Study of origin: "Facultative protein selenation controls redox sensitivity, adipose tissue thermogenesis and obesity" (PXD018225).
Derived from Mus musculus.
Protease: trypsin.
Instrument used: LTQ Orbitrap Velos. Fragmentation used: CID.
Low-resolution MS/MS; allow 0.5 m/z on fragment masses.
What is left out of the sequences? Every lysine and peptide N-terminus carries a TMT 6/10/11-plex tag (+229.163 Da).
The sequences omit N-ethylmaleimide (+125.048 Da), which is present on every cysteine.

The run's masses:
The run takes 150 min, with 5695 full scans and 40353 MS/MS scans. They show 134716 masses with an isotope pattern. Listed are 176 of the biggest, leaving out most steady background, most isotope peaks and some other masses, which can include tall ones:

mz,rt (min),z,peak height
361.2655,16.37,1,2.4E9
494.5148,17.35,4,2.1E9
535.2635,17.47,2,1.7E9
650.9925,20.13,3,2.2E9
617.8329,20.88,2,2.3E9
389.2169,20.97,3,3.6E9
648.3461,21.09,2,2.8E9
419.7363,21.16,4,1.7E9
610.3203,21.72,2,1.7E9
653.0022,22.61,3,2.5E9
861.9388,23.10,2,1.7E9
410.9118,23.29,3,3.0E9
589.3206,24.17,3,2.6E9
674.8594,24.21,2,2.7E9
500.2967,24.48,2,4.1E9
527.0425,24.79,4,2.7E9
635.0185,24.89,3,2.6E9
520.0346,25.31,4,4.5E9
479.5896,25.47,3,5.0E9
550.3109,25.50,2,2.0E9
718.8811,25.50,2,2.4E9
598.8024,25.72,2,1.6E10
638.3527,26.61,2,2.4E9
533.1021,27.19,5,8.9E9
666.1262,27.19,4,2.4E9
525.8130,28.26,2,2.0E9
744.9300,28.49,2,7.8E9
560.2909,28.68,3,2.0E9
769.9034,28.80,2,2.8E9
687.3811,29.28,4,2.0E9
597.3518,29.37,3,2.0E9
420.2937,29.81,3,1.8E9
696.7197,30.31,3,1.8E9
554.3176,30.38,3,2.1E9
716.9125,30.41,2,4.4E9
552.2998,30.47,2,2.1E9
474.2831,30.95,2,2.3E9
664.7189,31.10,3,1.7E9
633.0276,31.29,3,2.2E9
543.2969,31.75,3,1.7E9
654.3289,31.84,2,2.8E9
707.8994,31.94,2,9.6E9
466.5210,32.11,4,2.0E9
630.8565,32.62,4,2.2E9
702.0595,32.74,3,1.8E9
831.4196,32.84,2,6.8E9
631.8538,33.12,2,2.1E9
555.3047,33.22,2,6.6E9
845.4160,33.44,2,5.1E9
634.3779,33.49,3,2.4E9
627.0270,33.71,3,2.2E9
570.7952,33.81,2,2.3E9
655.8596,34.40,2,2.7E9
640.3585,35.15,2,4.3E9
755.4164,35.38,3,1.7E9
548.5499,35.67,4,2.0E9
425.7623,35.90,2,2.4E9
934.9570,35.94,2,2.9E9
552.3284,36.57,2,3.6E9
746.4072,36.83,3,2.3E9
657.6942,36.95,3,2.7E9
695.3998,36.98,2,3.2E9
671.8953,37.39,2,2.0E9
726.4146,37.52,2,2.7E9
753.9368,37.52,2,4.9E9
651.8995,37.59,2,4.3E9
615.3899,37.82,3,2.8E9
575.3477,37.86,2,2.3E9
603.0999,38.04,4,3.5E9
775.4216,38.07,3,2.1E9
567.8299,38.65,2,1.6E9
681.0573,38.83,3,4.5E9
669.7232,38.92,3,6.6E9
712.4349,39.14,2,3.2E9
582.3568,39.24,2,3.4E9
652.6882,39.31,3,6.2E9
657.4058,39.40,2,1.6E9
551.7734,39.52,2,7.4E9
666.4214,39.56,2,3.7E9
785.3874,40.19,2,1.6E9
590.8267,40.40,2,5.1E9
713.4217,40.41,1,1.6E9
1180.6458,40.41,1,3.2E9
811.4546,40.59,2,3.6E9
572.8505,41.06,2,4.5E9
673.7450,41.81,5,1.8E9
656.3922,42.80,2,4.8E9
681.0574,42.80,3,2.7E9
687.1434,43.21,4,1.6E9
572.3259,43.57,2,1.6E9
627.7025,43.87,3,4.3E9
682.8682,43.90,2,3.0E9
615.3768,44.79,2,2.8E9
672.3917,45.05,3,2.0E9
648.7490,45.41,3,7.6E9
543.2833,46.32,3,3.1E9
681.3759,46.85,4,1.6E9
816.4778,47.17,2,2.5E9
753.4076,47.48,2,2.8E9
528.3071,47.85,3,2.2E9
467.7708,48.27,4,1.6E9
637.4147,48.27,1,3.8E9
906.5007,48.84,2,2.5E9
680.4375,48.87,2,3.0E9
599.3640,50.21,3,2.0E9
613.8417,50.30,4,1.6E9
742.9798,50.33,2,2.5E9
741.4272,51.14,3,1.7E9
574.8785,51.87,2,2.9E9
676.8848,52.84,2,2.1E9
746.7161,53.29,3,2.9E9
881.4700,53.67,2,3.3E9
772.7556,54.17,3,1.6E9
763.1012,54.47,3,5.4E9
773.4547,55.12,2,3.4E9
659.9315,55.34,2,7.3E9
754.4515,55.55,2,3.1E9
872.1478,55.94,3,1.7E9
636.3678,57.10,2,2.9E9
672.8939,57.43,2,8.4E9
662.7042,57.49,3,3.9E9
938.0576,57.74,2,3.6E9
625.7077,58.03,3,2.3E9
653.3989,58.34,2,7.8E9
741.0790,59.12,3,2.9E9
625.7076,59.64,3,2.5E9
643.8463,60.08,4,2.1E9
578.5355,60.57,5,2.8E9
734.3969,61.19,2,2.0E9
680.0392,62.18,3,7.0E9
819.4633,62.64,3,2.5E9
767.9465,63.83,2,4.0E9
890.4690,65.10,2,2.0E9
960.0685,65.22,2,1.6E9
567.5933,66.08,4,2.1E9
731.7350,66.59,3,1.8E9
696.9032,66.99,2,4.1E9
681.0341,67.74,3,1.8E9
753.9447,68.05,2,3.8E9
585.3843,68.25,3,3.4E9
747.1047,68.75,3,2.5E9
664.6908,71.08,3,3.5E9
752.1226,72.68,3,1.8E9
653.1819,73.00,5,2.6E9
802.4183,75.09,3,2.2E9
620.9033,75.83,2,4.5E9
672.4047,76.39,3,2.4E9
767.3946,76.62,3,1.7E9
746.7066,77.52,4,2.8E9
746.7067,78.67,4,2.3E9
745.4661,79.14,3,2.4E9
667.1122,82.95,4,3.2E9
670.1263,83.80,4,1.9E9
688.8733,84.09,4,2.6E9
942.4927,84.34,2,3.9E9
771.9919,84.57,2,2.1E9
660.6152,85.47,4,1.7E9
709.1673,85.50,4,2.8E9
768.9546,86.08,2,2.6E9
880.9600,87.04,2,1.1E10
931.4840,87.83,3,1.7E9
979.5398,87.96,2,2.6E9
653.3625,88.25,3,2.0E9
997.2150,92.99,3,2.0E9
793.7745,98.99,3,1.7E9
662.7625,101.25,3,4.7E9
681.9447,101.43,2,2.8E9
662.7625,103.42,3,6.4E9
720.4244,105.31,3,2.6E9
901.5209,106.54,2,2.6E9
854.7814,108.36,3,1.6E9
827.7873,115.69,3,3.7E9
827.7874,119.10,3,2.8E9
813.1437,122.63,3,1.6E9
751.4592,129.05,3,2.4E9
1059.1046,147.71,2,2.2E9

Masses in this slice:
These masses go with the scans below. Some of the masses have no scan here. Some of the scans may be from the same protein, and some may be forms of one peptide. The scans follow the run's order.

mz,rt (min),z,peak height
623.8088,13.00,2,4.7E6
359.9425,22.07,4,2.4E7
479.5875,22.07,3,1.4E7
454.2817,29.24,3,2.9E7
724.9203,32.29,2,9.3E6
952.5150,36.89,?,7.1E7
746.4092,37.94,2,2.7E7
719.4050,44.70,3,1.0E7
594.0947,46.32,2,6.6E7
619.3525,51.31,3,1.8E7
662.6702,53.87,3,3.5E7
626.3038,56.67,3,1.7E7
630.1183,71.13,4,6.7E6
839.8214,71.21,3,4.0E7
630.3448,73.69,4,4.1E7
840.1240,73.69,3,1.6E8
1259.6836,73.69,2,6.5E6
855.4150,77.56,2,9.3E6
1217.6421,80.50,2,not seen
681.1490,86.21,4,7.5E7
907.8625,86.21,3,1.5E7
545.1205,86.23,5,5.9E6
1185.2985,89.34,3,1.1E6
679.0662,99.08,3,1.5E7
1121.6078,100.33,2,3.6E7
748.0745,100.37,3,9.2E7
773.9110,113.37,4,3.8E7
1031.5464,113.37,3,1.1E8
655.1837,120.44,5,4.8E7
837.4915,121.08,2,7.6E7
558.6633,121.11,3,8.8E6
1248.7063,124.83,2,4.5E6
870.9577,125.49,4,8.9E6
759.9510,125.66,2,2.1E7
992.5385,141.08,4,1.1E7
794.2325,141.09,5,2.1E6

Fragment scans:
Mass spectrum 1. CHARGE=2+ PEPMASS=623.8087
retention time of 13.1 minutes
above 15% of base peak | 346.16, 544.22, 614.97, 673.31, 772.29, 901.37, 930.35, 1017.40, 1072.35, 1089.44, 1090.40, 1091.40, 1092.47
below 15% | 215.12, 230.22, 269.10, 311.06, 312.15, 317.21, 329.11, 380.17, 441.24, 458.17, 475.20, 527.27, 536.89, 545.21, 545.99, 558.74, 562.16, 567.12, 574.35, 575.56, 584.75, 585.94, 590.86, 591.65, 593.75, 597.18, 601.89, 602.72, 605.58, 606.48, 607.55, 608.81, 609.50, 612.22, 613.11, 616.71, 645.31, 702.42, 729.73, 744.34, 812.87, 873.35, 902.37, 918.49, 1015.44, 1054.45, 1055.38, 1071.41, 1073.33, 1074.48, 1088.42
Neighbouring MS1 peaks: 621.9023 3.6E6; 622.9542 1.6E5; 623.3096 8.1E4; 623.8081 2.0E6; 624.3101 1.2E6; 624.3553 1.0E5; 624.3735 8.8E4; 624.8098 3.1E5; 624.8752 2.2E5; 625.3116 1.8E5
Shortlist:
* SCQVENGR (prob. 0.99)
Protein: Muscleblind-like protein 1 (Mbnl1, Q9JKP5) (or a close relative)
Interpreted peaks: 215.12 y2-NH3; 317.21 b1; 329.11 y3-NH3; 346.16 y3; 458.17 y4-NH3; 475.20 y4; 527.27 b2-H2O; 545.21 b2; 574.35 y5; 614.97 p-H2O++; 645.31 a3; 673.31 b3; 702.42 y6; 744.34 a4; 772.29 b4; 873.35 a5; 901.37 b5; 902.37 b5 13C; 930.35 y7; 1015.44 b6; 1054.45 b7-H2O; 1055.38 b7-NH3; 1072.35 b7; 1073.33 b7 13C

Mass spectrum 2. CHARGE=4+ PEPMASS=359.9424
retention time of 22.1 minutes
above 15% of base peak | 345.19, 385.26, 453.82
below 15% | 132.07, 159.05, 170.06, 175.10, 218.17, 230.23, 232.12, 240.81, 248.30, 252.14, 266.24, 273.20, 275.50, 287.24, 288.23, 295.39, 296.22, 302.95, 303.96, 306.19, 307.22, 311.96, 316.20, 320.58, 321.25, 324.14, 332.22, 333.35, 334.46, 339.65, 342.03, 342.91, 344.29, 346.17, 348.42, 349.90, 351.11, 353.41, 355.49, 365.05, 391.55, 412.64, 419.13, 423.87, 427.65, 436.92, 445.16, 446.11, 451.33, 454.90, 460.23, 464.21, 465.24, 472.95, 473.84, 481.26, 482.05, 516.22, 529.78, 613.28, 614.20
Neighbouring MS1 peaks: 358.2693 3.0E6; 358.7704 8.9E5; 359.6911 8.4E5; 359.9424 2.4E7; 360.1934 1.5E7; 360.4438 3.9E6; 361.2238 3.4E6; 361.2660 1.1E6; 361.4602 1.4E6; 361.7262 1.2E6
Shortlist:
* DWHRPCLR (prob. 0.99)
Protein: Cysteine-rich protein 2 (Crip2, Q9DCT8)
Interpreted peaks: 159.05 immonium W; 175.10 y1; 288.23 y2; 302.95 y6+++; 307.22 y4++; 345.19 b1; 365.05 y7+++; 385.26 y5++; 453.82 y6++; 516.22 y3; 613.28 y4; 614.20 y4 13C

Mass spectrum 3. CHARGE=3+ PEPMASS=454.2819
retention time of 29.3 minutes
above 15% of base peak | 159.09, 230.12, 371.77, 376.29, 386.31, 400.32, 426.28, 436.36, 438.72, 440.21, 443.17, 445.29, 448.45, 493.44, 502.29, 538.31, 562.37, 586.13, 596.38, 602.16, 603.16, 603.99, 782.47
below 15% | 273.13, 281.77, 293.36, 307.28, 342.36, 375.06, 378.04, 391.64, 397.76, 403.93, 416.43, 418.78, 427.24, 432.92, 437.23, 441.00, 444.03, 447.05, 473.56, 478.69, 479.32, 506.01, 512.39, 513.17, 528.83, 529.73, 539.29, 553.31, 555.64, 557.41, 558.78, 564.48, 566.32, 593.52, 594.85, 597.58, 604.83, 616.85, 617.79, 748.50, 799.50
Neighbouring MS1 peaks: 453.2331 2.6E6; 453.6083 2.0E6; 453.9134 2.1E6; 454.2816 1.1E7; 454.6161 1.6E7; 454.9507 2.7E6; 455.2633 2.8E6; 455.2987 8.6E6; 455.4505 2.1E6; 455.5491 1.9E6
Shortlist:
* RAVGWWK (prob. 0.90)
Protein: ADP-ribosylation factor-like protein 6-interacting protein 1 (Arl6ip1, Q9JKW0)
Interpreted peaks: 159.09 immonium W; 281.77 y2++; 307.28 b4++; 375.06 y3++; 376.29 y1; 386.31 b1; 400.32 b5++; 448.45 p-H2O+++; 479.32 y6-H2O++; 493.44 b6++; 538.31 b3-H2O; 539.29 b3-H2O 13C; 562.37 y2; 748.50 y3; 799.50 b5

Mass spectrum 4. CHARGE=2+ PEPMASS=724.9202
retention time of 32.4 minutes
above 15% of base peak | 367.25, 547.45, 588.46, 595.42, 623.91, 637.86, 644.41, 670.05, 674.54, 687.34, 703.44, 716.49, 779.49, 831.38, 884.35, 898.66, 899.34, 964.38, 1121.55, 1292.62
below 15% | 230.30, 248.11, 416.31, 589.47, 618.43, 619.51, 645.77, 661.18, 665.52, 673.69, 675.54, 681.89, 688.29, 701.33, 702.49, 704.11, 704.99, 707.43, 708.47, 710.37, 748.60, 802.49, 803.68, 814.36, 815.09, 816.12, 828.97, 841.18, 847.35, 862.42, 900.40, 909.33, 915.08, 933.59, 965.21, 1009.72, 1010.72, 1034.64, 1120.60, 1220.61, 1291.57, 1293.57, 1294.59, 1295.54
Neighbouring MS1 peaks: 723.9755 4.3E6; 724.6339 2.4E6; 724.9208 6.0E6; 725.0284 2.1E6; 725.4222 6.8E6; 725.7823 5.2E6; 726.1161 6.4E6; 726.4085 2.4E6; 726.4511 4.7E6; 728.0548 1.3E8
Shortlist:
* VSTALSGSALTGR (prob. 0.90)
Protein: GATOR2 complex protein WDR24 (Wdr24, Q8CFJ9)
Interpreted peaks: 416.31 b2; 588.46 b4; 661.18 y7; 701.33 b5; 1120.60 y12

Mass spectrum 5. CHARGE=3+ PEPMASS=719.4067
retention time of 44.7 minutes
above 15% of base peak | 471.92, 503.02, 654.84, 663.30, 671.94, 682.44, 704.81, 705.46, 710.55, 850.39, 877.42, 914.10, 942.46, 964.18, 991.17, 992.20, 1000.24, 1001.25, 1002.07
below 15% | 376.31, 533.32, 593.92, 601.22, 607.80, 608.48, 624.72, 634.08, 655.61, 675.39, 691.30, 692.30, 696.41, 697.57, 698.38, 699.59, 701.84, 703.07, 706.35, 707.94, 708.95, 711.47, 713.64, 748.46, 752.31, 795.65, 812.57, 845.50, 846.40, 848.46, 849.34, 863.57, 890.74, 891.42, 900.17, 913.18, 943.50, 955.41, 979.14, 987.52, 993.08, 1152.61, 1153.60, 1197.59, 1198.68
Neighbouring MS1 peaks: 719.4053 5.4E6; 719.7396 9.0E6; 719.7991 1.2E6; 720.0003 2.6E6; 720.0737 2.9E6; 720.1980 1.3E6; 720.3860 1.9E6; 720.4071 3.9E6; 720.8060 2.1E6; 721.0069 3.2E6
Shortlist:
* TTTWERPLPPGWEK (prob. 0.99)
Protein: NEDD4-like E3 ubiquitin-protein ligase WWP2 (Wwp2, Q9DBH0)
Interpreted peaks: 376.31 y1; 471.92 y6++; 503.02 b6++; 533.32 b3; 607.80 b8++; 654.84 y9++; 704.81 b10++; 713.64 p-H2O+++; 748.46 y4; 812.57 y11++; 845.50 y5; 846.40 y5 13C; 848.46 b5; 849.34 b5 13C; 891.42 b13++; 942.46 y6; 943.50 y6 13C; 987.52 b6-NH3; 1152.61 y8; 1153.60 y8 13C

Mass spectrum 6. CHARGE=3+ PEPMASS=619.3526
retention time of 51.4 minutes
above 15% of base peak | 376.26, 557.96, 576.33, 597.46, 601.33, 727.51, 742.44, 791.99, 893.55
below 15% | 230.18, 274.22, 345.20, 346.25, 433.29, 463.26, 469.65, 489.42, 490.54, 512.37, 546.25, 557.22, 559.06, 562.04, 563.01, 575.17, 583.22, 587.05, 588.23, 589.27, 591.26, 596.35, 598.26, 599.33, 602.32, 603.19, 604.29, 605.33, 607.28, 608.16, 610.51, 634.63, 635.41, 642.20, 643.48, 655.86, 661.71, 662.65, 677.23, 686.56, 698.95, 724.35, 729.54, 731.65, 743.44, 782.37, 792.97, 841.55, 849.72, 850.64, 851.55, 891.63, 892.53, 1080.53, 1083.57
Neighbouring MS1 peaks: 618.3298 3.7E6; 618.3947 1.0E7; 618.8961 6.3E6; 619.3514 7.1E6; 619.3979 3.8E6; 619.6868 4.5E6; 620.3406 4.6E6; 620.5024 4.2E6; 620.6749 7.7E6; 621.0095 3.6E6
Shortlist:
* KALCDPLEEVR (prob. 0.95)
Protein: Stalled ribosome sensor GCN1 (Gcn1, E9PVA8)
Interpreted peaks: 274.22 y2; 557.96 b5++; 597.46 b6-H2O++; 724.35 y6-H2O; 727.51 b8++; 742.44 y6; 743.44 y6 13C; 791.99 b9++; 841.55 b10++

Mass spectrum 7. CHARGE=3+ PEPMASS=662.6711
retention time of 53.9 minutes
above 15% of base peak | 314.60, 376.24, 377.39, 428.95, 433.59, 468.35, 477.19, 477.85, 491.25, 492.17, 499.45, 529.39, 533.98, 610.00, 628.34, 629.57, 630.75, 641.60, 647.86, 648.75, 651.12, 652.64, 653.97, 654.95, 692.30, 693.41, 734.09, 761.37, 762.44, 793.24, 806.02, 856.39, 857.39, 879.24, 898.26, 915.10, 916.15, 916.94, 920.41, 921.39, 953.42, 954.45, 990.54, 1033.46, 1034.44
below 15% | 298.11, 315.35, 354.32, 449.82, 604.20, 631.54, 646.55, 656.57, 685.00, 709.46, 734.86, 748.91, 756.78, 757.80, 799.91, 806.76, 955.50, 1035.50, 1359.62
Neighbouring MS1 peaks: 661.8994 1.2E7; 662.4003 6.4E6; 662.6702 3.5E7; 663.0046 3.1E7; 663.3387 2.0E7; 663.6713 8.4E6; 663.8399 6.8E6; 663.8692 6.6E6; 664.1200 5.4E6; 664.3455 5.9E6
Shortlist:
* GELYCLPCHDK (prob. 0.99)
Protein: LIM and senescent cell antigen-like-containing domain protein 1 (Lims1, Q99JW4) (or a close relative)
Interpreted peaks: 314.60 y3++; 376.24 y1; 377.39 y1 13C; 428.95 y4++; 468.35 y5-H2O++; 477.19 y5++; 491.25 y2; 492.17 y2 13C; 529.39 b3; 533.98 y6++; 628.34 y3; 647.86 y7++; 692.30 b4; 693.41 b4 13C; 806.02 b10++; 856.39 y4; 920.41 b5; 921.39 b5 13C; 953.42 y5; 1033.46 b6

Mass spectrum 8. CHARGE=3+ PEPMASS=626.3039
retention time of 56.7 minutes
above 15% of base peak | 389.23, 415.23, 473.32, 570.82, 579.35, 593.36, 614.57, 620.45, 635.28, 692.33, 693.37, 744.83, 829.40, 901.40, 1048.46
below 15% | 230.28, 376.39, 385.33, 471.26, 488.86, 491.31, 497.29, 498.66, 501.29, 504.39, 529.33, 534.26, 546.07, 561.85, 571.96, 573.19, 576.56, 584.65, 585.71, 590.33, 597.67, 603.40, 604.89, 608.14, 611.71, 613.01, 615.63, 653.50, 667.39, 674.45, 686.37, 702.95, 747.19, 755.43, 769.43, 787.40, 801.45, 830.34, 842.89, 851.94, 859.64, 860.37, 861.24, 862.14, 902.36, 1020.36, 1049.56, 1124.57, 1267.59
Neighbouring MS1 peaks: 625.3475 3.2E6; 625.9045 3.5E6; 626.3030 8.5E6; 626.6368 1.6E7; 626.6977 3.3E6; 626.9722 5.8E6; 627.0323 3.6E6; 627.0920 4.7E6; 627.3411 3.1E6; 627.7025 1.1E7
Shortlist:
* N[+0.9840]CLTNFHGMDLTR (prob. 0.95)
Protein: Small ribosomal subunit protein eS1 (Rps3a, P97351)
Interpreted peaks: 389.23 y3; 415.23 y7++; 488.86 y8++; 504.39 y4; 573.19 b2; 593.36 b7++; 613.01 b8-H2O++; 620.45 p-H2O+++; 635.28 y5; 686.37 b3; 692.33 y6; 693.37 y6 13C; 744.83 b10++; 769.43 b4-H2O; 787.40 b4; 801.45 b11++; 829.40 y7; 830.34 y7 13C; 842.89 b12-H2O++; 851.94 b12++; 901.40 b5; 902.36 b5 13C; 1048.46 b6; 1049.56 b6 13C

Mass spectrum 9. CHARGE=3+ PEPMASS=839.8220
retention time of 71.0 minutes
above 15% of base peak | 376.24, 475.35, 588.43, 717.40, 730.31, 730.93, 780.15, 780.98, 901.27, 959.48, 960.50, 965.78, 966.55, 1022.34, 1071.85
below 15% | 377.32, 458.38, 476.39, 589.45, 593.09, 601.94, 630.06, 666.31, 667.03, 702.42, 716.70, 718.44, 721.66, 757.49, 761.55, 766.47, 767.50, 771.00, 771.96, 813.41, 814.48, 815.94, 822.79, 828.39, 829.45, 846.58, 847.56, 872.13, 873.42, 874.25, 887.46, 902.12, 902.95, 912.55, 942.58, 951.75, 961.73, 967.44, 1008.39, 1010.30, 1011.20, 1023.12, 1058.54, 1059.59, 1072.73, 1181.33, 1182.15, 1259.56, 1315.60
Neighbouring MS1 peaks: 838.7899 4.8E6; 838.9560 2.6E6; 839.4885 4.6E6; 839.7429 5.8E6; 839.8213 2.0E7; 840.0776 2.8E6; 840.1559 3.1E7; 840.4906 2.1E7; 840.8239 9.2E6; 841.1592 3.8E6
Shortlist:
* KDVNASEEQVLEEIVK (prob. 0.99)
Protein: Acyl-CoA synthetase short-chain family member 3, mitochondrial (Acss3, Q14DH7)
Interpreted peaks: 376.24 y1; 377.32 y1 13C; 475.35 y2; 476.39 y2 13C; 588.43 y3; 589.45 y3 13C; 601.94 b7++; 666.31 b8++; 702.42 b2; 717.40 y4; 718.44 y4 13C; 730.31 b9++; 766.47 y11++; 780.15 b10++; 828.39 y5-H2O or b11-NH3++; 846.58 y5; 847.56 y5 13C; 901.27 b12++; 942.58 y6-NH3; 959.48 y6; 960.50 y6 13C; 965.78 b13++ or y15++; 1022.34 b14++; 1058.54 y7; 1059.59 y7 13C; 1071.85 b15++

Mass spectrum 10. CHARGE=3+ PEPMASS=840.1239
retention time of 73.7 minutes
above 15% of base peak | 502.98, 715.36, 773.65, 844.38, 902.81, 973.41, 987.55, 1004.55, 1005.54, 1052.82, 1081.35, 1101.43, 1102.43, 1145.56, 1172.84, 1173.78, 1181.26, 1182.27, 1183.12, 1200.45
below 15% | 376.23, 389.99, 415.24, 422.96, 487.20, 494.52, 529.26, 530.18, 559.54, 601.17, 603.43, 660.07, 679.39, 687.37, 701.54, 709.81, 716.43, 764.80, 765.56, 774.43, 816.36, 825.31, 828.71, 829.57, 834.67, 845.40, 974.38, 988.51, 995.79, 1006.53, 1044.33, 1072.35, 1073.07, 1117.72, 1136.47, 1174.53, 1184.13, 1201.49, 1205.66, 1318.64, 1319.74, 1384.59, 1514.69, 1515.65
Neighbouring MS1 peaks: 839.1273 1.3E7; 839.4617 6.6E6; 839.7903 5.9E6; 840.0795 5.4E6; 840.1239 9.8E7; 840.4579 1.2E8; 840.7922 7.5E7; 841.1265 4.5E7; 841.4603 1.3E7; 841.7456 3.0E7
Shortlist:
* GQNWEEQVNSLPEVFRK (prob. 0.99)
Protein: Protein-L-histidine N-pros-methyltransferase (Mettl9, Q9EPL4)
Interpreted peaks: 376.23 y1; 389.99 y4++; 415.24 b2; 487.20 b6++; 502.98 y6++; 529.26 b3; 559.54 y7++; 660.07 y9++; 679.39 y3; 687.37 a4; 701.54 b10++; 709.81 y10++; 715.36 b4; 716.43 b4 13C; 773.65 y11++; 816.36 a5; 844.38 b5; 845.40 b5 13C; 902.81 y13++; 973.41 b6; 974.38 b6 13C; 987.55 y6-NH3; 988.51 y6-NH3 13C; 995.79 y14++; 1004.55 y6; 1005.54 y6 13C; 1052.82 y15++; 1072.35 b16++; 1101.43 b7; 1102.43 b7 13C; 1117.72 y7; 1200.45 b8; 1201.49 b8 13C; 1318.64 y9; 1384.59 b10-NH3; 1514.69 b11

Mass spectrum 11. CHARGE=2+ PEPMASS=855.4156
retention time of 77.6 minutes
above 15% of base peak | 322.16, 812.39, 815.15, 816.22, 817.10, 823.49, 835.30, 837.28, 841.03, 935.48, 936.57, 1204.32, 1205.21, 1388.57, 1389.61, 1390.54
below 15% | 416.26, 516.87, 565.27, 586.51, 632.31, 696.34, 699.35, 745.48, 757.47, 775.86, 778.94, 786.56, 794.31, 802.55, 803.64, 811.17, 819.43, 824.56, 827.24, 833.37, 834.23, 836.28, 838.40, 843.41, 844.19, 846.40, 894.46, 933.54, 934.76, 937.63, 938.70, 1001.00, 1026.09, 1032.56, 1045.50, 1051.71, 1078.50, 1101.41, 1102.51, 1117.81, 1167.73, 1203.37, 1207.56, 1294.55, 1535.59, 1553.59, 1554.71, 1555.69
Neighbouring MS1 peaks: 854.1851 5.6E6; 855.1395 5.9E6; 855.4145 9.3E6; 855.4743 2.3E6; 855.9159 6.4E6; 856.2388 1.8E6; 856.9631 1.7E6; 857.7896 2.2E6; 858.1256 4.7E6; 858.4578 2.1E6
Shortlist:
* WSELAGCTADFR (prob. 0.99)
Protein: Vesicular integral-membrane protein VIP36 (Lman2, Q9DBH5)
Interpreted peaks: 322.16 y2; 416.26 b1; 632.31 b3; 745.48 b4; 819.43 y6-H2O; 837.28 y6; 846.40 p-H2O++; 894.46 y7; 1078.50 y9; 1101.41 b7; 1207.56 y10; 1294.55 y11; 1388.57 b10; 1389.61 b10 13C; 1535.59 b11

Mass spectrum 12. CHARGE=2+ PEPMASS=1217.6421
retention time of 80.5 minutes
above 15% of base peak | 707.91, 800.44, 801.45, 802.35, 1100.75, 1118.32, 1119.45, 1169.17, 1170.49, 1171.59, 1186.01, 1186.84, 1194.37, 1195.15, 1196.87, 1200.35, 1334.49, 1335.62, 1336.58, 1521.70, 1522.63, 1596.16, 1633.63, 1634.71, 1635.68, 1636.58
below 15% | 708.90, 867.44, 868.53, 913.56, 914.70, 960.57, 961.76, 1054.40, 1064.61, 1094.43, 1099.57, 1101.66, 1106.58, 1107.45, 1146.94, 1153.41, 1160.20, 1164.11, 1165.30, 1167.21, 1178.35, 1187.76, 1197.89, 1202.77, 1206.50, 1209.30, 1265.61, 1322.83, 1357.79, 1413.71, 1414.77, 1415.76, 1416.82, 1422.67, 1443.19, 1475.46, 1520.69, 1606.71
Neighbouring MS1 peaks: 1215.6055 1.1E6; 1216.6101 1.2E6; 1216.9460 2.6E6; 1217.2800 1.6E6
Shortlist: unidentified

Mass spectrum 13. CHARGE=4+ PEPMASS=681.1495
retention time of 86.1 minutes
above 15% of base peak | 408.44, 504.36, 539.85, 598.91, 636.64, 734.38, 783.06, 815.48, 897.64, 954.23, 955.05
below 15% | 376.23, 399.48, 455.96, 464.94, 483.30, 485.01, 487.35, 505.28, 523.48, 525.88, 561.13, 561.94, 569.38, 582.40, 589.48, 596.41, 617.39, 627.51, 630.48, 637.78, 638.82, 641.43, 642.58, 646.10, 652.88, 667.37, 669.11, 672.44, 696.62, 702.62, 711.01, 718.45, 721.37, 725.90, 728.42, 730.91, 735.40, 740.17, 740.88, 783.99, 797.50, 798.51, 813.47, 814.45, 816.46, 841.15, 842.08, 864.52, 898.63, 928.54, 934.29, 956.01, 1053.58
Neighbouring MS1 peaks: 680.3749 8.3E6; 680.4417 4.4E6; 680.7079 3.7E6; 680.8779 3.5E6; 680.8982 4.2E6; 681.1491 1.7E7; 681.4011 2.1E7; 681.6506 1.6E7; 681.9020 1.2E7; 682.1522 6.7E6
Shortlist:
* FMSHSEFKDLILPTIQK (prob. 0.99)
Protein: Stalled ribosome sensor GCN1 (Gcn1, E9PVA8)
Interpreted peaks: 376.23 y1; 408.44 y5++; 504.36 y2; 505.28 y2 13C; 561.13 b10+++; 598.91 b11+++; 617.39 y3; 636.64 b12+++; 702.62 b14+++; 718.45 y4; 740.17 b15+++; 783.06 b16+++; 797.50 y5-H2O; 798.51 y5-H2O 13C; 815.48 y5; 816.46 y5 13C; 897.64 b11++; 928.54 y6; 954.23 b12++

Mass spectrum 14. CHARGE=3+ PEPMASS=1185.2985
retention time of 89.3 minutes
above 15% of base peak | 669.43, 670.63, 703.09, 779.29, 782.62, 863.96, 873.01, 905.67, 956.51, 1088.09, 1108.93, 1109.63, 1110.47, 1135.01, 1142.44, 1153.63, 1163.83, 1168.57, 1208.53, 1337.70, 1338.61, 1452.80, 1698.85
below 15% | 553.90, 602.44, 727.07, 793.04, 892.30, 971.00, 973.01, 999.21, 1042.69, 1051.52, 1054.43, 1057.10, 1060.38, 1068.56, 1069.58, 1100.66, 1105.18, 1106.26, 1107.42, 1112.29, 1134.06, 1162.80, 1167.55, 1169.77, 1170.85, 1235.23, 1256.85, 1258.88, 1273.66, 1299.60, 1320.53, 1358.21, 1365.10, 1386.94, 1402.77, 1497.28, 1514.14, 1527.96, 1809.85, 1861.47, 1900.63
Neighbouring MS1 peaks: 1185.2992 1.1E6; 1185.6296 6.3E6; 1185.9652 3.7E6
Shortlist:
* SALTIQLIQNHFVDEYDPTIEDSYRK (prob. 0.90)
Protein: GTPase NRas (Nras, P08556) (or a close relative)
Interpreted peaks: 602.44 b4; 669.43 y9++; 727.07 y10++; 782.62 y4; 873.01 y12++; 905.67 b14++; 956.51 b7; 1042.69 b16-H2O++; 1051.52 b16++ or b8-H2O; 1060.38 b25+++; 1069.58 b8; 1108.93 b17++; 1208.53 b19++; 1299.60 y19++; 1337.70 y9; 1338.61 y9 13C; 1386.94 b22++; 1452.80 y10; 1809.85 b14

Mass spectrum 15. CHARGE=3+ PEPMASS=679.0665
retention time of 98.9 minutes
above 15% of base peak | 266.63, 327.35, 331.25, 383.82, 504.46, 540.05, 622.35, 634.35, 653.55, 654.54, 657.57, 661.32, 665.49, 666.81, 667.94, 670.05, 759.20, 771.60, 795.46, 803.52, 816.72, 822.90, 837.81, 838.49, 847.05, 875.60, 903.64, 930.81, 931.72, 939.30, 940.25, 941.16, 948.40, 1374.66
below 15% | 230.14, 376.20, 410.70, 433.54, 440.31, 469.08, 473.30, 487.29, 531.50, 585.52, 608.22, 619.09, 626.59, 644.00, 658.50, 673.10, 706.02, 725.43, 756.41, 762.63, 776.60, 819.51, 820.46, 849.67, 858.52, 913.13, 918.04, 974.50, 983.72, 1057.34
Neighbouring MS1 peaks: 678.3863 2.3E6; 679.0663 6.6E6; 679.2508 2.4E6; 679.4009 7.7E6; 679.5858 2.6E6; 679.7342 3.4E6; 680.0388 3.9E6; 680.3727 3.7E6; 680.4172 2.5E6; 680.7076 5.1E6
Shortlist:
* LSGFWQLVVDEKR (prob. 0.99)
Protein: Stalled ribosome sensor GCN1 (Gcn1, E9PVA8)
Interpreted peaks: 266.63 y2++; 331.25 y3++; 487.29 b3; 531.50 b7++; 608.22 y8++; 634.35 b4; 661.32 y3; 673.10 p-H2O+++; 776.60 y4; 803.52 y11++; 820.46 b5; 847.05 y12++; 858.52 y5-NH3; 875.60 y5; 930.81 b12++; 948.40 b6; 974.50 y6; 1374.66 b10

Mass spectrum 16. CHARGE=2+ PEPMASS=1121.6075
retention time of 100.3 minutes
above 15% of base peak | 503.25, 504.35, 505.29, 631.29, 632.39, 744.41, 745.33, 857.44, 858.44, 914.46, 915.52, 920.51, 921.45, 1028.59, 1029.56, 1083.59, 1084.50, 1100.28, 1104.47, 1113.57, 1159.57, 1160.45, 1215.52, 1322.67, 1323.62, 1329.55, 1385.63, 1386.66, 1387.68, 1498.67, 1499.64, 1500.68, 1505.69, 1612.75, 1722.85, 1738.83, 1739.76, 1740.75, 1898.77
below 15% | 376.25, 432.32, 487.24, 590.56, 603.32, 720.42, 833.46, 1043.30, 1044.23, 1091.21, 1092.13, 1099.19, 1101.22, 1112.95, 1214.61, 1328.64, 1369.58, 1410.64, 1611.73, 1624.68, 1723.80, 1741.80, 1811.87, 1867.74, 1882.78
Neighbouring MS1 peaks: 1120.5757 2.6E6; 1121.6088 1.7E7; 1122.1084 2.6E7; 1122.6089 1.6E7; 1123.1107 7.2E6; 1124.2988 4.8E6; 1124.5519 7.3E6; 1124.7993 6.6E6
Shortlist:
* MAAQIIGNMYSLTDQK (prob. 0.99)
Protein: Stalled ribosome sensor GCN1 (Gcn1, E9PVA8)
Interpreted peaks: 376.25 y1; 432.32 b2; 487.24 y2-NH3; 503.25 b3; 504.35 y2; 505.29 y2 13C; 603.32 a4; 631.29 b4; 632.39 b4 13C; 720.42 y4; 744.41 b5; 745.33 b5 13C; 833.46 y5; 857.44 b6; 858.44 b6 13C; 914.46 b7; 915.52 b7 13C; 920.51 y6; 921.45 y6 13C; 1028.59 b8; 1083.59 y7; 1159.57 b9; 1214.61 y8; 1322.67 b10; 1328.64 y9; 1385.63 y10; 1498.67 y11; 1505.69 b12-NH3; 1611.73 y12; 1722.85 y13-NH3; 1723.80 y13-NH3 13C; 1738.83 b14; 1739.76 y13; 1740.75 y13 13C

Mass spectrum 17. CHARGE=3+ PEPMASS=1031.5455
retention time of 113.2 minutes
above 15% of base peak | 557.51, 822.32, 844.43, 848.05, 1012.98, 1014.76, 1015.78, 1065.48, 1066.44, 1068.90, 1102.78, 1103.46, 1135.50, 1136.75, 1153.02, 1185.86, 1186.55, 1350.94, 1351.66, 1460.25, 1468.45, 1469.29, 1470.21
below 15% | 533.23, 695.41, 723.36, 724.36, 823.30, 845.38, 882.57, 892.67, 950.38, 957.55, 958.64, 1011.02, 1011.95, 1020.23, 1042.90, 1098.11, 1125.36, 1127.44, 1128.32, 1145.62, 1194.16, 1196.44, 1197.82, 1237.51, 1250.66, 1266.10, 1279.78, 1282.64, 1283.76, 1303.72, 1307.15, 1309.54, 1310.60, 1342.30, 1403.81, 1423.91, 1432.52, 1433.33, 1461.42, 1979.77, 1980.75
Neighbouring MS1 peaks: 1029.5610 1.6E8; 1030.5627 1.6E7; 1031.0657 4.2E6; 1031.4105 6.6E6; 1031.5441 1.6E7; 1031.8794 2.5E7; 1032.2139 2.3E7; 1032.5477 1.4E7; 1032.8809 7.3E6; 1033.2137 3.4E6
Shortlist:
* YSNEVQDMILSNAVADRIPIAMSGIR (prob. 0.99)
Protein: Stalled ribosome sensor GCN1 (Gcn1, E9PVA8)
Interpreted peaks: 557.51 y10++; 695.41 a4; 723.36 b4; 822.32 b5; 823.30 b5 13C; 844.43 y8; 845.38 y8 13C; 848.05 b13++; 892.67 y17++; 950.38 b6; 957.55 y9; 958.64 y9 13C; 1014.76 y19++; 1065.48 b7; 1066.44 b7 13C; 1068.90 b17++; 1125.36 b18++; 1185.86 y22++; 1196.44 b8; 1266.10 b21++; 1282.64 y12-NH3; 1283.76 y12-NH3 13C; 1307.15 y24++; 1309.54 b9; 1310.60 b9 13C; 1350.94 y25++; 1979.77 b16; 1980.75 b16 13C

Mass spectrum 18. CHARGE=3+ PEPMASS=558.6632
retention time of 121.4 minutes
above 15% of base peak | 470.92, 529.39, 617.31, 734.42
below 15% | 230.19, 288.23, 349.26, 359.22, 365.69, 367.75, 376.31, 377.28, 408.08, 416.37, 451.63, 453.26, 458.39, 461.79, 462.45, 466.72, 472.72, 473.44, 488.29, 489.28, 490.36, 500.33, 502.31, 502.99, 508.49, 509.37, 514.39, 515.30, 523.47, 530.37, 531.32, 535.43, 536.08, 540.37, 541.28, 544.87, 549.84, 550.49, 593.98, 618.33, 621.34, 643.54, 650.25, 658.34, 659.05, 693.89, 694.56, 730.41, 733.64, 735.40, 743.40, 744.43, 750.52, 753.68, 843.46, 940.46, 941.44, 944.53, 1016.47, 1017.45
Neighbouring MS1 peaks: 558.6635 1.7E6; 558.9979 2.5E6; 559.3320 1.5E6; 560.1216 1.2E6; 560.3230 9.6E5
Shortlist:
* VEYIPLLEEALR (prob. 0.99)
Protein: Acyl-CoA synthetase short-chain family member 3, mitochondrial (Acss3, Q14DH7)
Interpreted peaks: 288.23 y2; 359.22 y3; 365.69 y6++; 416.37 b5++; 458.39 b2; 470.92 y8++; 472.72 b6++; 488.29 y4; 489.28 y4 13C; 529.39 b7++; 617.31 y5; 618.33 y5 13C; 621.34 b3; 658.34 b9++; 693.89 b10++; 730.41 y6; 734.42 b4; 735.40 b4 13C; 750.52 b11++; 843.46 y7; 940.46 y8; 941.44 y8 13C; 944.53 b6

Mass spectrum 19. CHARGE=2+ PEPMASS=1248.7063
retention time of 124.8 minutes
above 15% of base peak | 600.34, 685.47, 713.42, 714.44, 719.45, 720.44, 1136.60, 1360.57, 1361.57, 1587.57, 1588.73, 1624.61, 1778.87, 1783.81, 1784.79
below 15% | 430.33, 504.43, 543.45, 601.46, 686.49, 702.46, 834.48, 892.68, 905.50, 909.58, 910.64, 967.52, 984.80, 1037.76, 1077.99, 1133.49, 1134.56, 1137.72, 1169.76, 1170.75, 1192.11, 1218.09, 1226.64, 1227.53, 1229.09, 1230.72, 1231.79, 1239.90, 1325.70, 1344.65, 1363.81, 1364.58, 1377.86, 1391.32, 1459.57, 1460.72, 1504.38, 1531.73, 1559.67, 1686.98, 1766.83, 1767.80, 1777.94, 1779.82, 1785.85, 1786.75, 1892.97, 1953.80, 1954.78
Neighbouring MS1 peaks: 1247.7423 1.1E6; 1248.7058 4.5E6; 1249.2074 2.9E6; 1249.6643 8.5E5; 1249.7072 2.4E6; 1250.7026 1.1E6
Shortlist:
* ISLGLPVGAVINCADNTGAK (prob. 0.99)
Protein: Large ribosomal subunit protein uL14 (Rpl23, P62830)
Interpreted peaks: 430.33 b2; 504.43 y3; 543.45 b3; 600.34 b4; 601.46 b4 13C; 685.47 a5; 702.46 y5-NH3; 713.42 b5; 714.44 b5 13C; 719.45 y5; 834.48 y6; 892.68 y15++; 905.50 y7; 909.58 b7; 910.64 b7 13C; 1037.76 b9; 1133.49 y8; 1136.60 b10; 1137.72 b10 13C; 1360.57 y10; 1361.57 y10 13C; 1363.81 b12; 1459.57 y11; 1587.57 y13; 1686.98 y14; 1766.83 y15-NH3; 1767.80 y15-NH3 13C; 1777.94 b15; 1783.81 y15; 1953.80 y17

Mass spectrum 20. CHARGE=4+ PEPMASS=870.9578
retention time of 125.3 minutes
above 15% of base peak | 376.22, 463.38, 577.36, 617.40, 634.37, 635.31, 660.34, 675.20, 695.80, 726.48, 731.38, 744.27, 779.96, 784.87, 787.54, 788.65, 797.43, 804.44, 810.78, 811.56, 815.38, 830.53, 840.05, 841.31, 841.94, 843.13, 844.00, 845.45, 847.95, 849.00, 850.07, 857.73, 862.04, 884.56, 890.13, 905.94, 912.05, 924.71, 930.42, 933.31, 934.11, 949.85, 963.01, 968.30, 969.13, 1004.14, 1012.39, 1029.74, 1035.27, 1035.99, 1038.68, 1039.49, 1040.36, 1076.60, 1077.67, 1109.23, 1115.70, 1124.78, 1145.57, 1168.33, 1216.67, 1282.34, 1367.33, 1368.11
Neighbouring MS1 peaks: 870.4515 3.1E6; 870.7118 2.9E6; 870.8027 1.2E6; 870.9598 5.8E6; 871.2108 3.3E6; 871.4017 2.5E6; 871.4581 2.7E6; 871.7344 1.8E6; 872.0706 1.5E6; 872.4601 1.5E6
Shortlist:
* VPVLDHWWQTETGSPITASCIGLGNSK at M+1 (prob. 0.60)
* VPVLDHWWQ[+0.9840]TETGSPITASCIGLGNSK (prob. 0.15)
* anything else (prob. 0.25)
A deamidated peptide is hard to tell from a heavier isotope of the unmodified one.
Protein: Acyl-CoA synthetase short-chain family member 3, mitochondrial (Acss3, Q14DH7), if the peptide is right
Interpreted peaks, assuming the first: 376.22 y1; 463.38 y2; 577.36 y3; 634.37 y4; 635.31 y4 13C; 695.80 b9++; 804.44 y6; 890.13 b13++; 930.42 y16++; 933.31 b14++; 1029.74 b16-H2O++; 1038.68 b16++; 1076.60 b7; 1115.70 b18-H2O++; 1124.78 b18++; 1145.57 y8; 1168.33 b19++; 1282.34 b20++; 1367.33 b22++

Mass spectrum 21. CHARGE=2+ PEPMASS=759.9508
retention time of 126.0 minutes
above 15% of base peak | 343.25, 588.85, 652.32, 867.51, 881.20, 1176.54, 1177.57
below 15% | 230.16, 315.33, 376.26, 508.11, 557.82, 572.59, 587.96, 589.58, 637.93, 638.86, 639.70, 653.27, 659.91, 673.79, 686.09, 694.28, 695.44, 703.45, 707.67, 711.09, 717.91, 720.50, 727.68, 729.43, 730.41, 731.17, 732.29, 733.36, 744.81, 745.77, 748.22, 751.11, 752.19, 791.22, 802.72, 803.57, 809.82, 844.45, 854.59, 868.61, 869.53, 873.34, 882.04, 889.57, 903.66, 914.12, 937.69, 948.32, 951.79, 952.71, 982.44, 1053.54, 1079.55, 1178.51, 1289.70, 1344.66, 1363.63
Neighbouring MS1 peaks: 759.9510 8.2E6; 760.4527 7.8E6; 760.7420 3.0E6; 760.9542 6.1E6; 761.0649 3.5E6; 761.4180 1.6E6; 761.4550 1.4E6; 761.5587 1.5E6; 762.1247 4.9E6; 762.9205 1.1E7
Shortlist:
* LPPDFFSVLVR (prob. 0.99)
Protein: GATOR2 complex protein WDR24 (Wdr24, Q8CFJ9)
Interpreted peaks: 315.33 a1; 343.25 b1; 588.85 y10++; 652.32 b4; 653.27 b4 13C; 703.45 y6-NH3; 720.50 y6; 867.51 y7; 868.61 y7 13C; 982.44 y8; 1079.55 y9; 1176.54 y10; 1177.57 y10 13C; 1344.66 b10

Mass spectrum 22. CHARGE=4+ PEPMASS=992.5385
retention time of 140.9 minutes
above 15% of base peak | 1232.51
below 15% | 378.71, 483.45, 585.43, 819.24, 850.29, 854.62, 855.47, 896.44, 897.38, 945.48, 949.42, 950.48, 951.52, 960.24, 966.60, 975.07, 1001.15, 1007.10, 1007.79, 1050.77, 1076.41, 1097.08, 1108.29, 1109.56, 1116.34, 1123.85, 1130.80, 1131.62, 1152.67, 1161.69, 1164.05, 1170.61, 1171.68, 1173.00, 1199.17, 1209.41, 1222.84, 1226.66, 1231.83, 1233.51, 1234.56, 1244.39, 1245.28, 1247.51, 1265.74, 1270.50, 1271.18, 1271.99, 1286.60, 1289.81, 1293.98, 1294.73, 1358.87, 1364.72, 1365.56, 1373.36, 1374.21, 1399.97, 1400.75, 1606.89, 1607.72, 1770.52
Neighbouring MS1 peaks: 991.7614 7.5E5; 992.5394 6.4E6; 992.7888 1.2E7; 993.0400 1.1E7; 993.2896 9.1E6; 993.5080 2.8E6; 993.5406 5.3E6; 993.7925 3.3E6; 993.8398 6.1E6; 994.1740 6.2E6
Shortlist:
* LSQYLDSSQVKPLFQFFVPDALNDRNPDVR (prob. 0.90)
Protein: Stalled ribosome sensor GCN1 (Gcn1, E9PVA8)
Interpreted peaks: 585.43 y10++; 949.42 b6; 950.48 b6 13C; 1007.10 y24+++; 1097.08 b15++; 1130.80 y19++; 1244.39 b17++; 1293.98 b18++; 1399.97 b20++

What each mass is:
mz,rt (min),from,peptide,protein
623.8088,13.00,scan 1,SCQVENGR,Mbnl1 (or a close relative)
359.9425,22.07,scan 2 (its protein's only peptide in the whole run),DWHRPCLR,Crip2 (rests on one peptide)
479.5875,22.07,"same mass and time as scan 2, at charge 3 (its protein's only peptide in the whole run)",DWHRPCLR,Crip2 (rests on one peptide)
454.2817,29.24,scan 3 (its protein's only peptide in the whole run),RAVGWWK,Arl6ip1 (rests on one peptide)
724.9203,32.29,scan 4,VSTALSGSALTGR,Wdr24
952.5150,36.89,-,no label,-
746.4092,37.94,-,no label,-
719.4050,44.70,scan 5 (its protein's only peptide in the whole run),TTTWERPLPPGWEK,Wwp2 (rests on one peptide)
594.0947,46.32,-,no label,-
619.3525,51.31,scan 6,KALCDPLEEVR,Gcn1
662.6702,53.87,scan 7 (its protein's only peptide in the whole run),GELYCLPCHDK,Lims1 (or a close relative) (rests on one peptide)
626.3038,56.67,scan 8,N[+0.9840]CLTNFHGMDLTR,Rps3a
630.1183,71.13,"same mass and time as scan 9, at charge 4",KDVNASEEQVLEEIVK,Acss3
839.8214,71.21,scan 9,KDVNASEEQVLEEIVK,Acss3
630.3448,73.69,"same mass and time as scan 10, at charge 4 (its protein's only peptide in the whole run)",GQNWEEQVNSLPEVFRK,Mettl9 (rests on one peptide)
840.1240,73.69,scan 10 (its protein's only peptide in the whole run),GQNWEEQVNSLPEVFRK,Mettl9 (rests on one peptide)
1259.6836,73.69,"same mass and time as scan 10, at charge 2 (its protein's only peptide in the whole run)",GQNWEEQVNSLPEVFRK,Mettl9 (rests on one peptide)
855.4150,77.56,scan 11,WSELAGCTADFR,Lman2
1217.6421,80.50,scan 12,no label,-
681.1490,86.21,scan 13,FMSHSEFKDLILPTIQK,Gcn1
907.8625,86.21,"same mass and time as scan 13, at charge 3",FMSHSEFKDLILPTIQK,Gcn1
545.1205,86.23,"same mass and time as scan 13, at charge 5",FMSHSEFKDLILPTIQK,Gcn1
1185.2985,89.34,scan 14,SALTIQLIQNHFVDEYDPTIEDSYRK,Nras (or a close relative)
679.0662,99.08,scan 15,LSGFWQLVVDEKR,Gcn1
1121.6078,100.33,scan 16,MAAQIIGNMYSLTDQK,Gcn1
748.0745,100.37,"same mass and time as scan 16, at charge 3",MAAQIIGNMYSLTDQK,Gcn1
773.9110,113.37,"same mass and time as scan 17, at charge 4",YSNEVQDMILSNAVADRIPIAMSGIR,Gcn1
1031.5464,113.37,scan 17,YSNEVQDMILSNAVADRIPIAMSGIR,Gcn1
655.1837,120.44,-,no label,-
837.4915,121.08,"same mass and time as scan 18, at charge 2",VEYIPLLEEALR,Acss3
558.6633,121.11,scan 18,VEYIPLLEEALR,Acss3
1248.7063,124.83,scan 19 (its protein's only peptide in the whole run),ISLGLPVGAVINCADNTGAK,Rpl23 (rests on one peptide)
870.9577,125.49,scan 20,VPVLDHWWQTETGSPITASCIGLGNSK at M+1 (uncertain),"Acss3, if the peptide is right"
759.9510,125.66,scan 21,LPPDFFSVLVR,Wdr24
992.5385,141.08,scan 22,LSQYLDSSQVKPLFQFFVPDALNDRNPDVR,Gcn1
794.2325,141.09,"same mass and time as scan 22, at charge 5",LSQYLDSSQVKPLFQFFVPDALNDRNPDVR,Gcn1

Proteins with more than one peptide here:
- Scans 4 and 21: 2 peptides of GATOR2 complex protein WDR24 (Wdr24, Q8CFJ9). These scans cover residues 7-19 and 628-638 of its 790 residues.
- Scans 6, 13, 15, 16, 17 and 22: 6 peptides of Stalled ribosome sensor GCN1 (Gcn1, E9PVA8). These scans cover residues 252-268, 510-522, 1244-1273, 1634-1649, 2012-2022 and 2505-2530 of its 2671 residues.
- Scans 9 and 18: 2 peptides of Acyl-CoA synthetase short-chain family member 3, mitochondrial (Acss3, Q14DH7). These scans cover residues 227-238 and 601-616 of its 682 residues. Scan 20 may belong here too.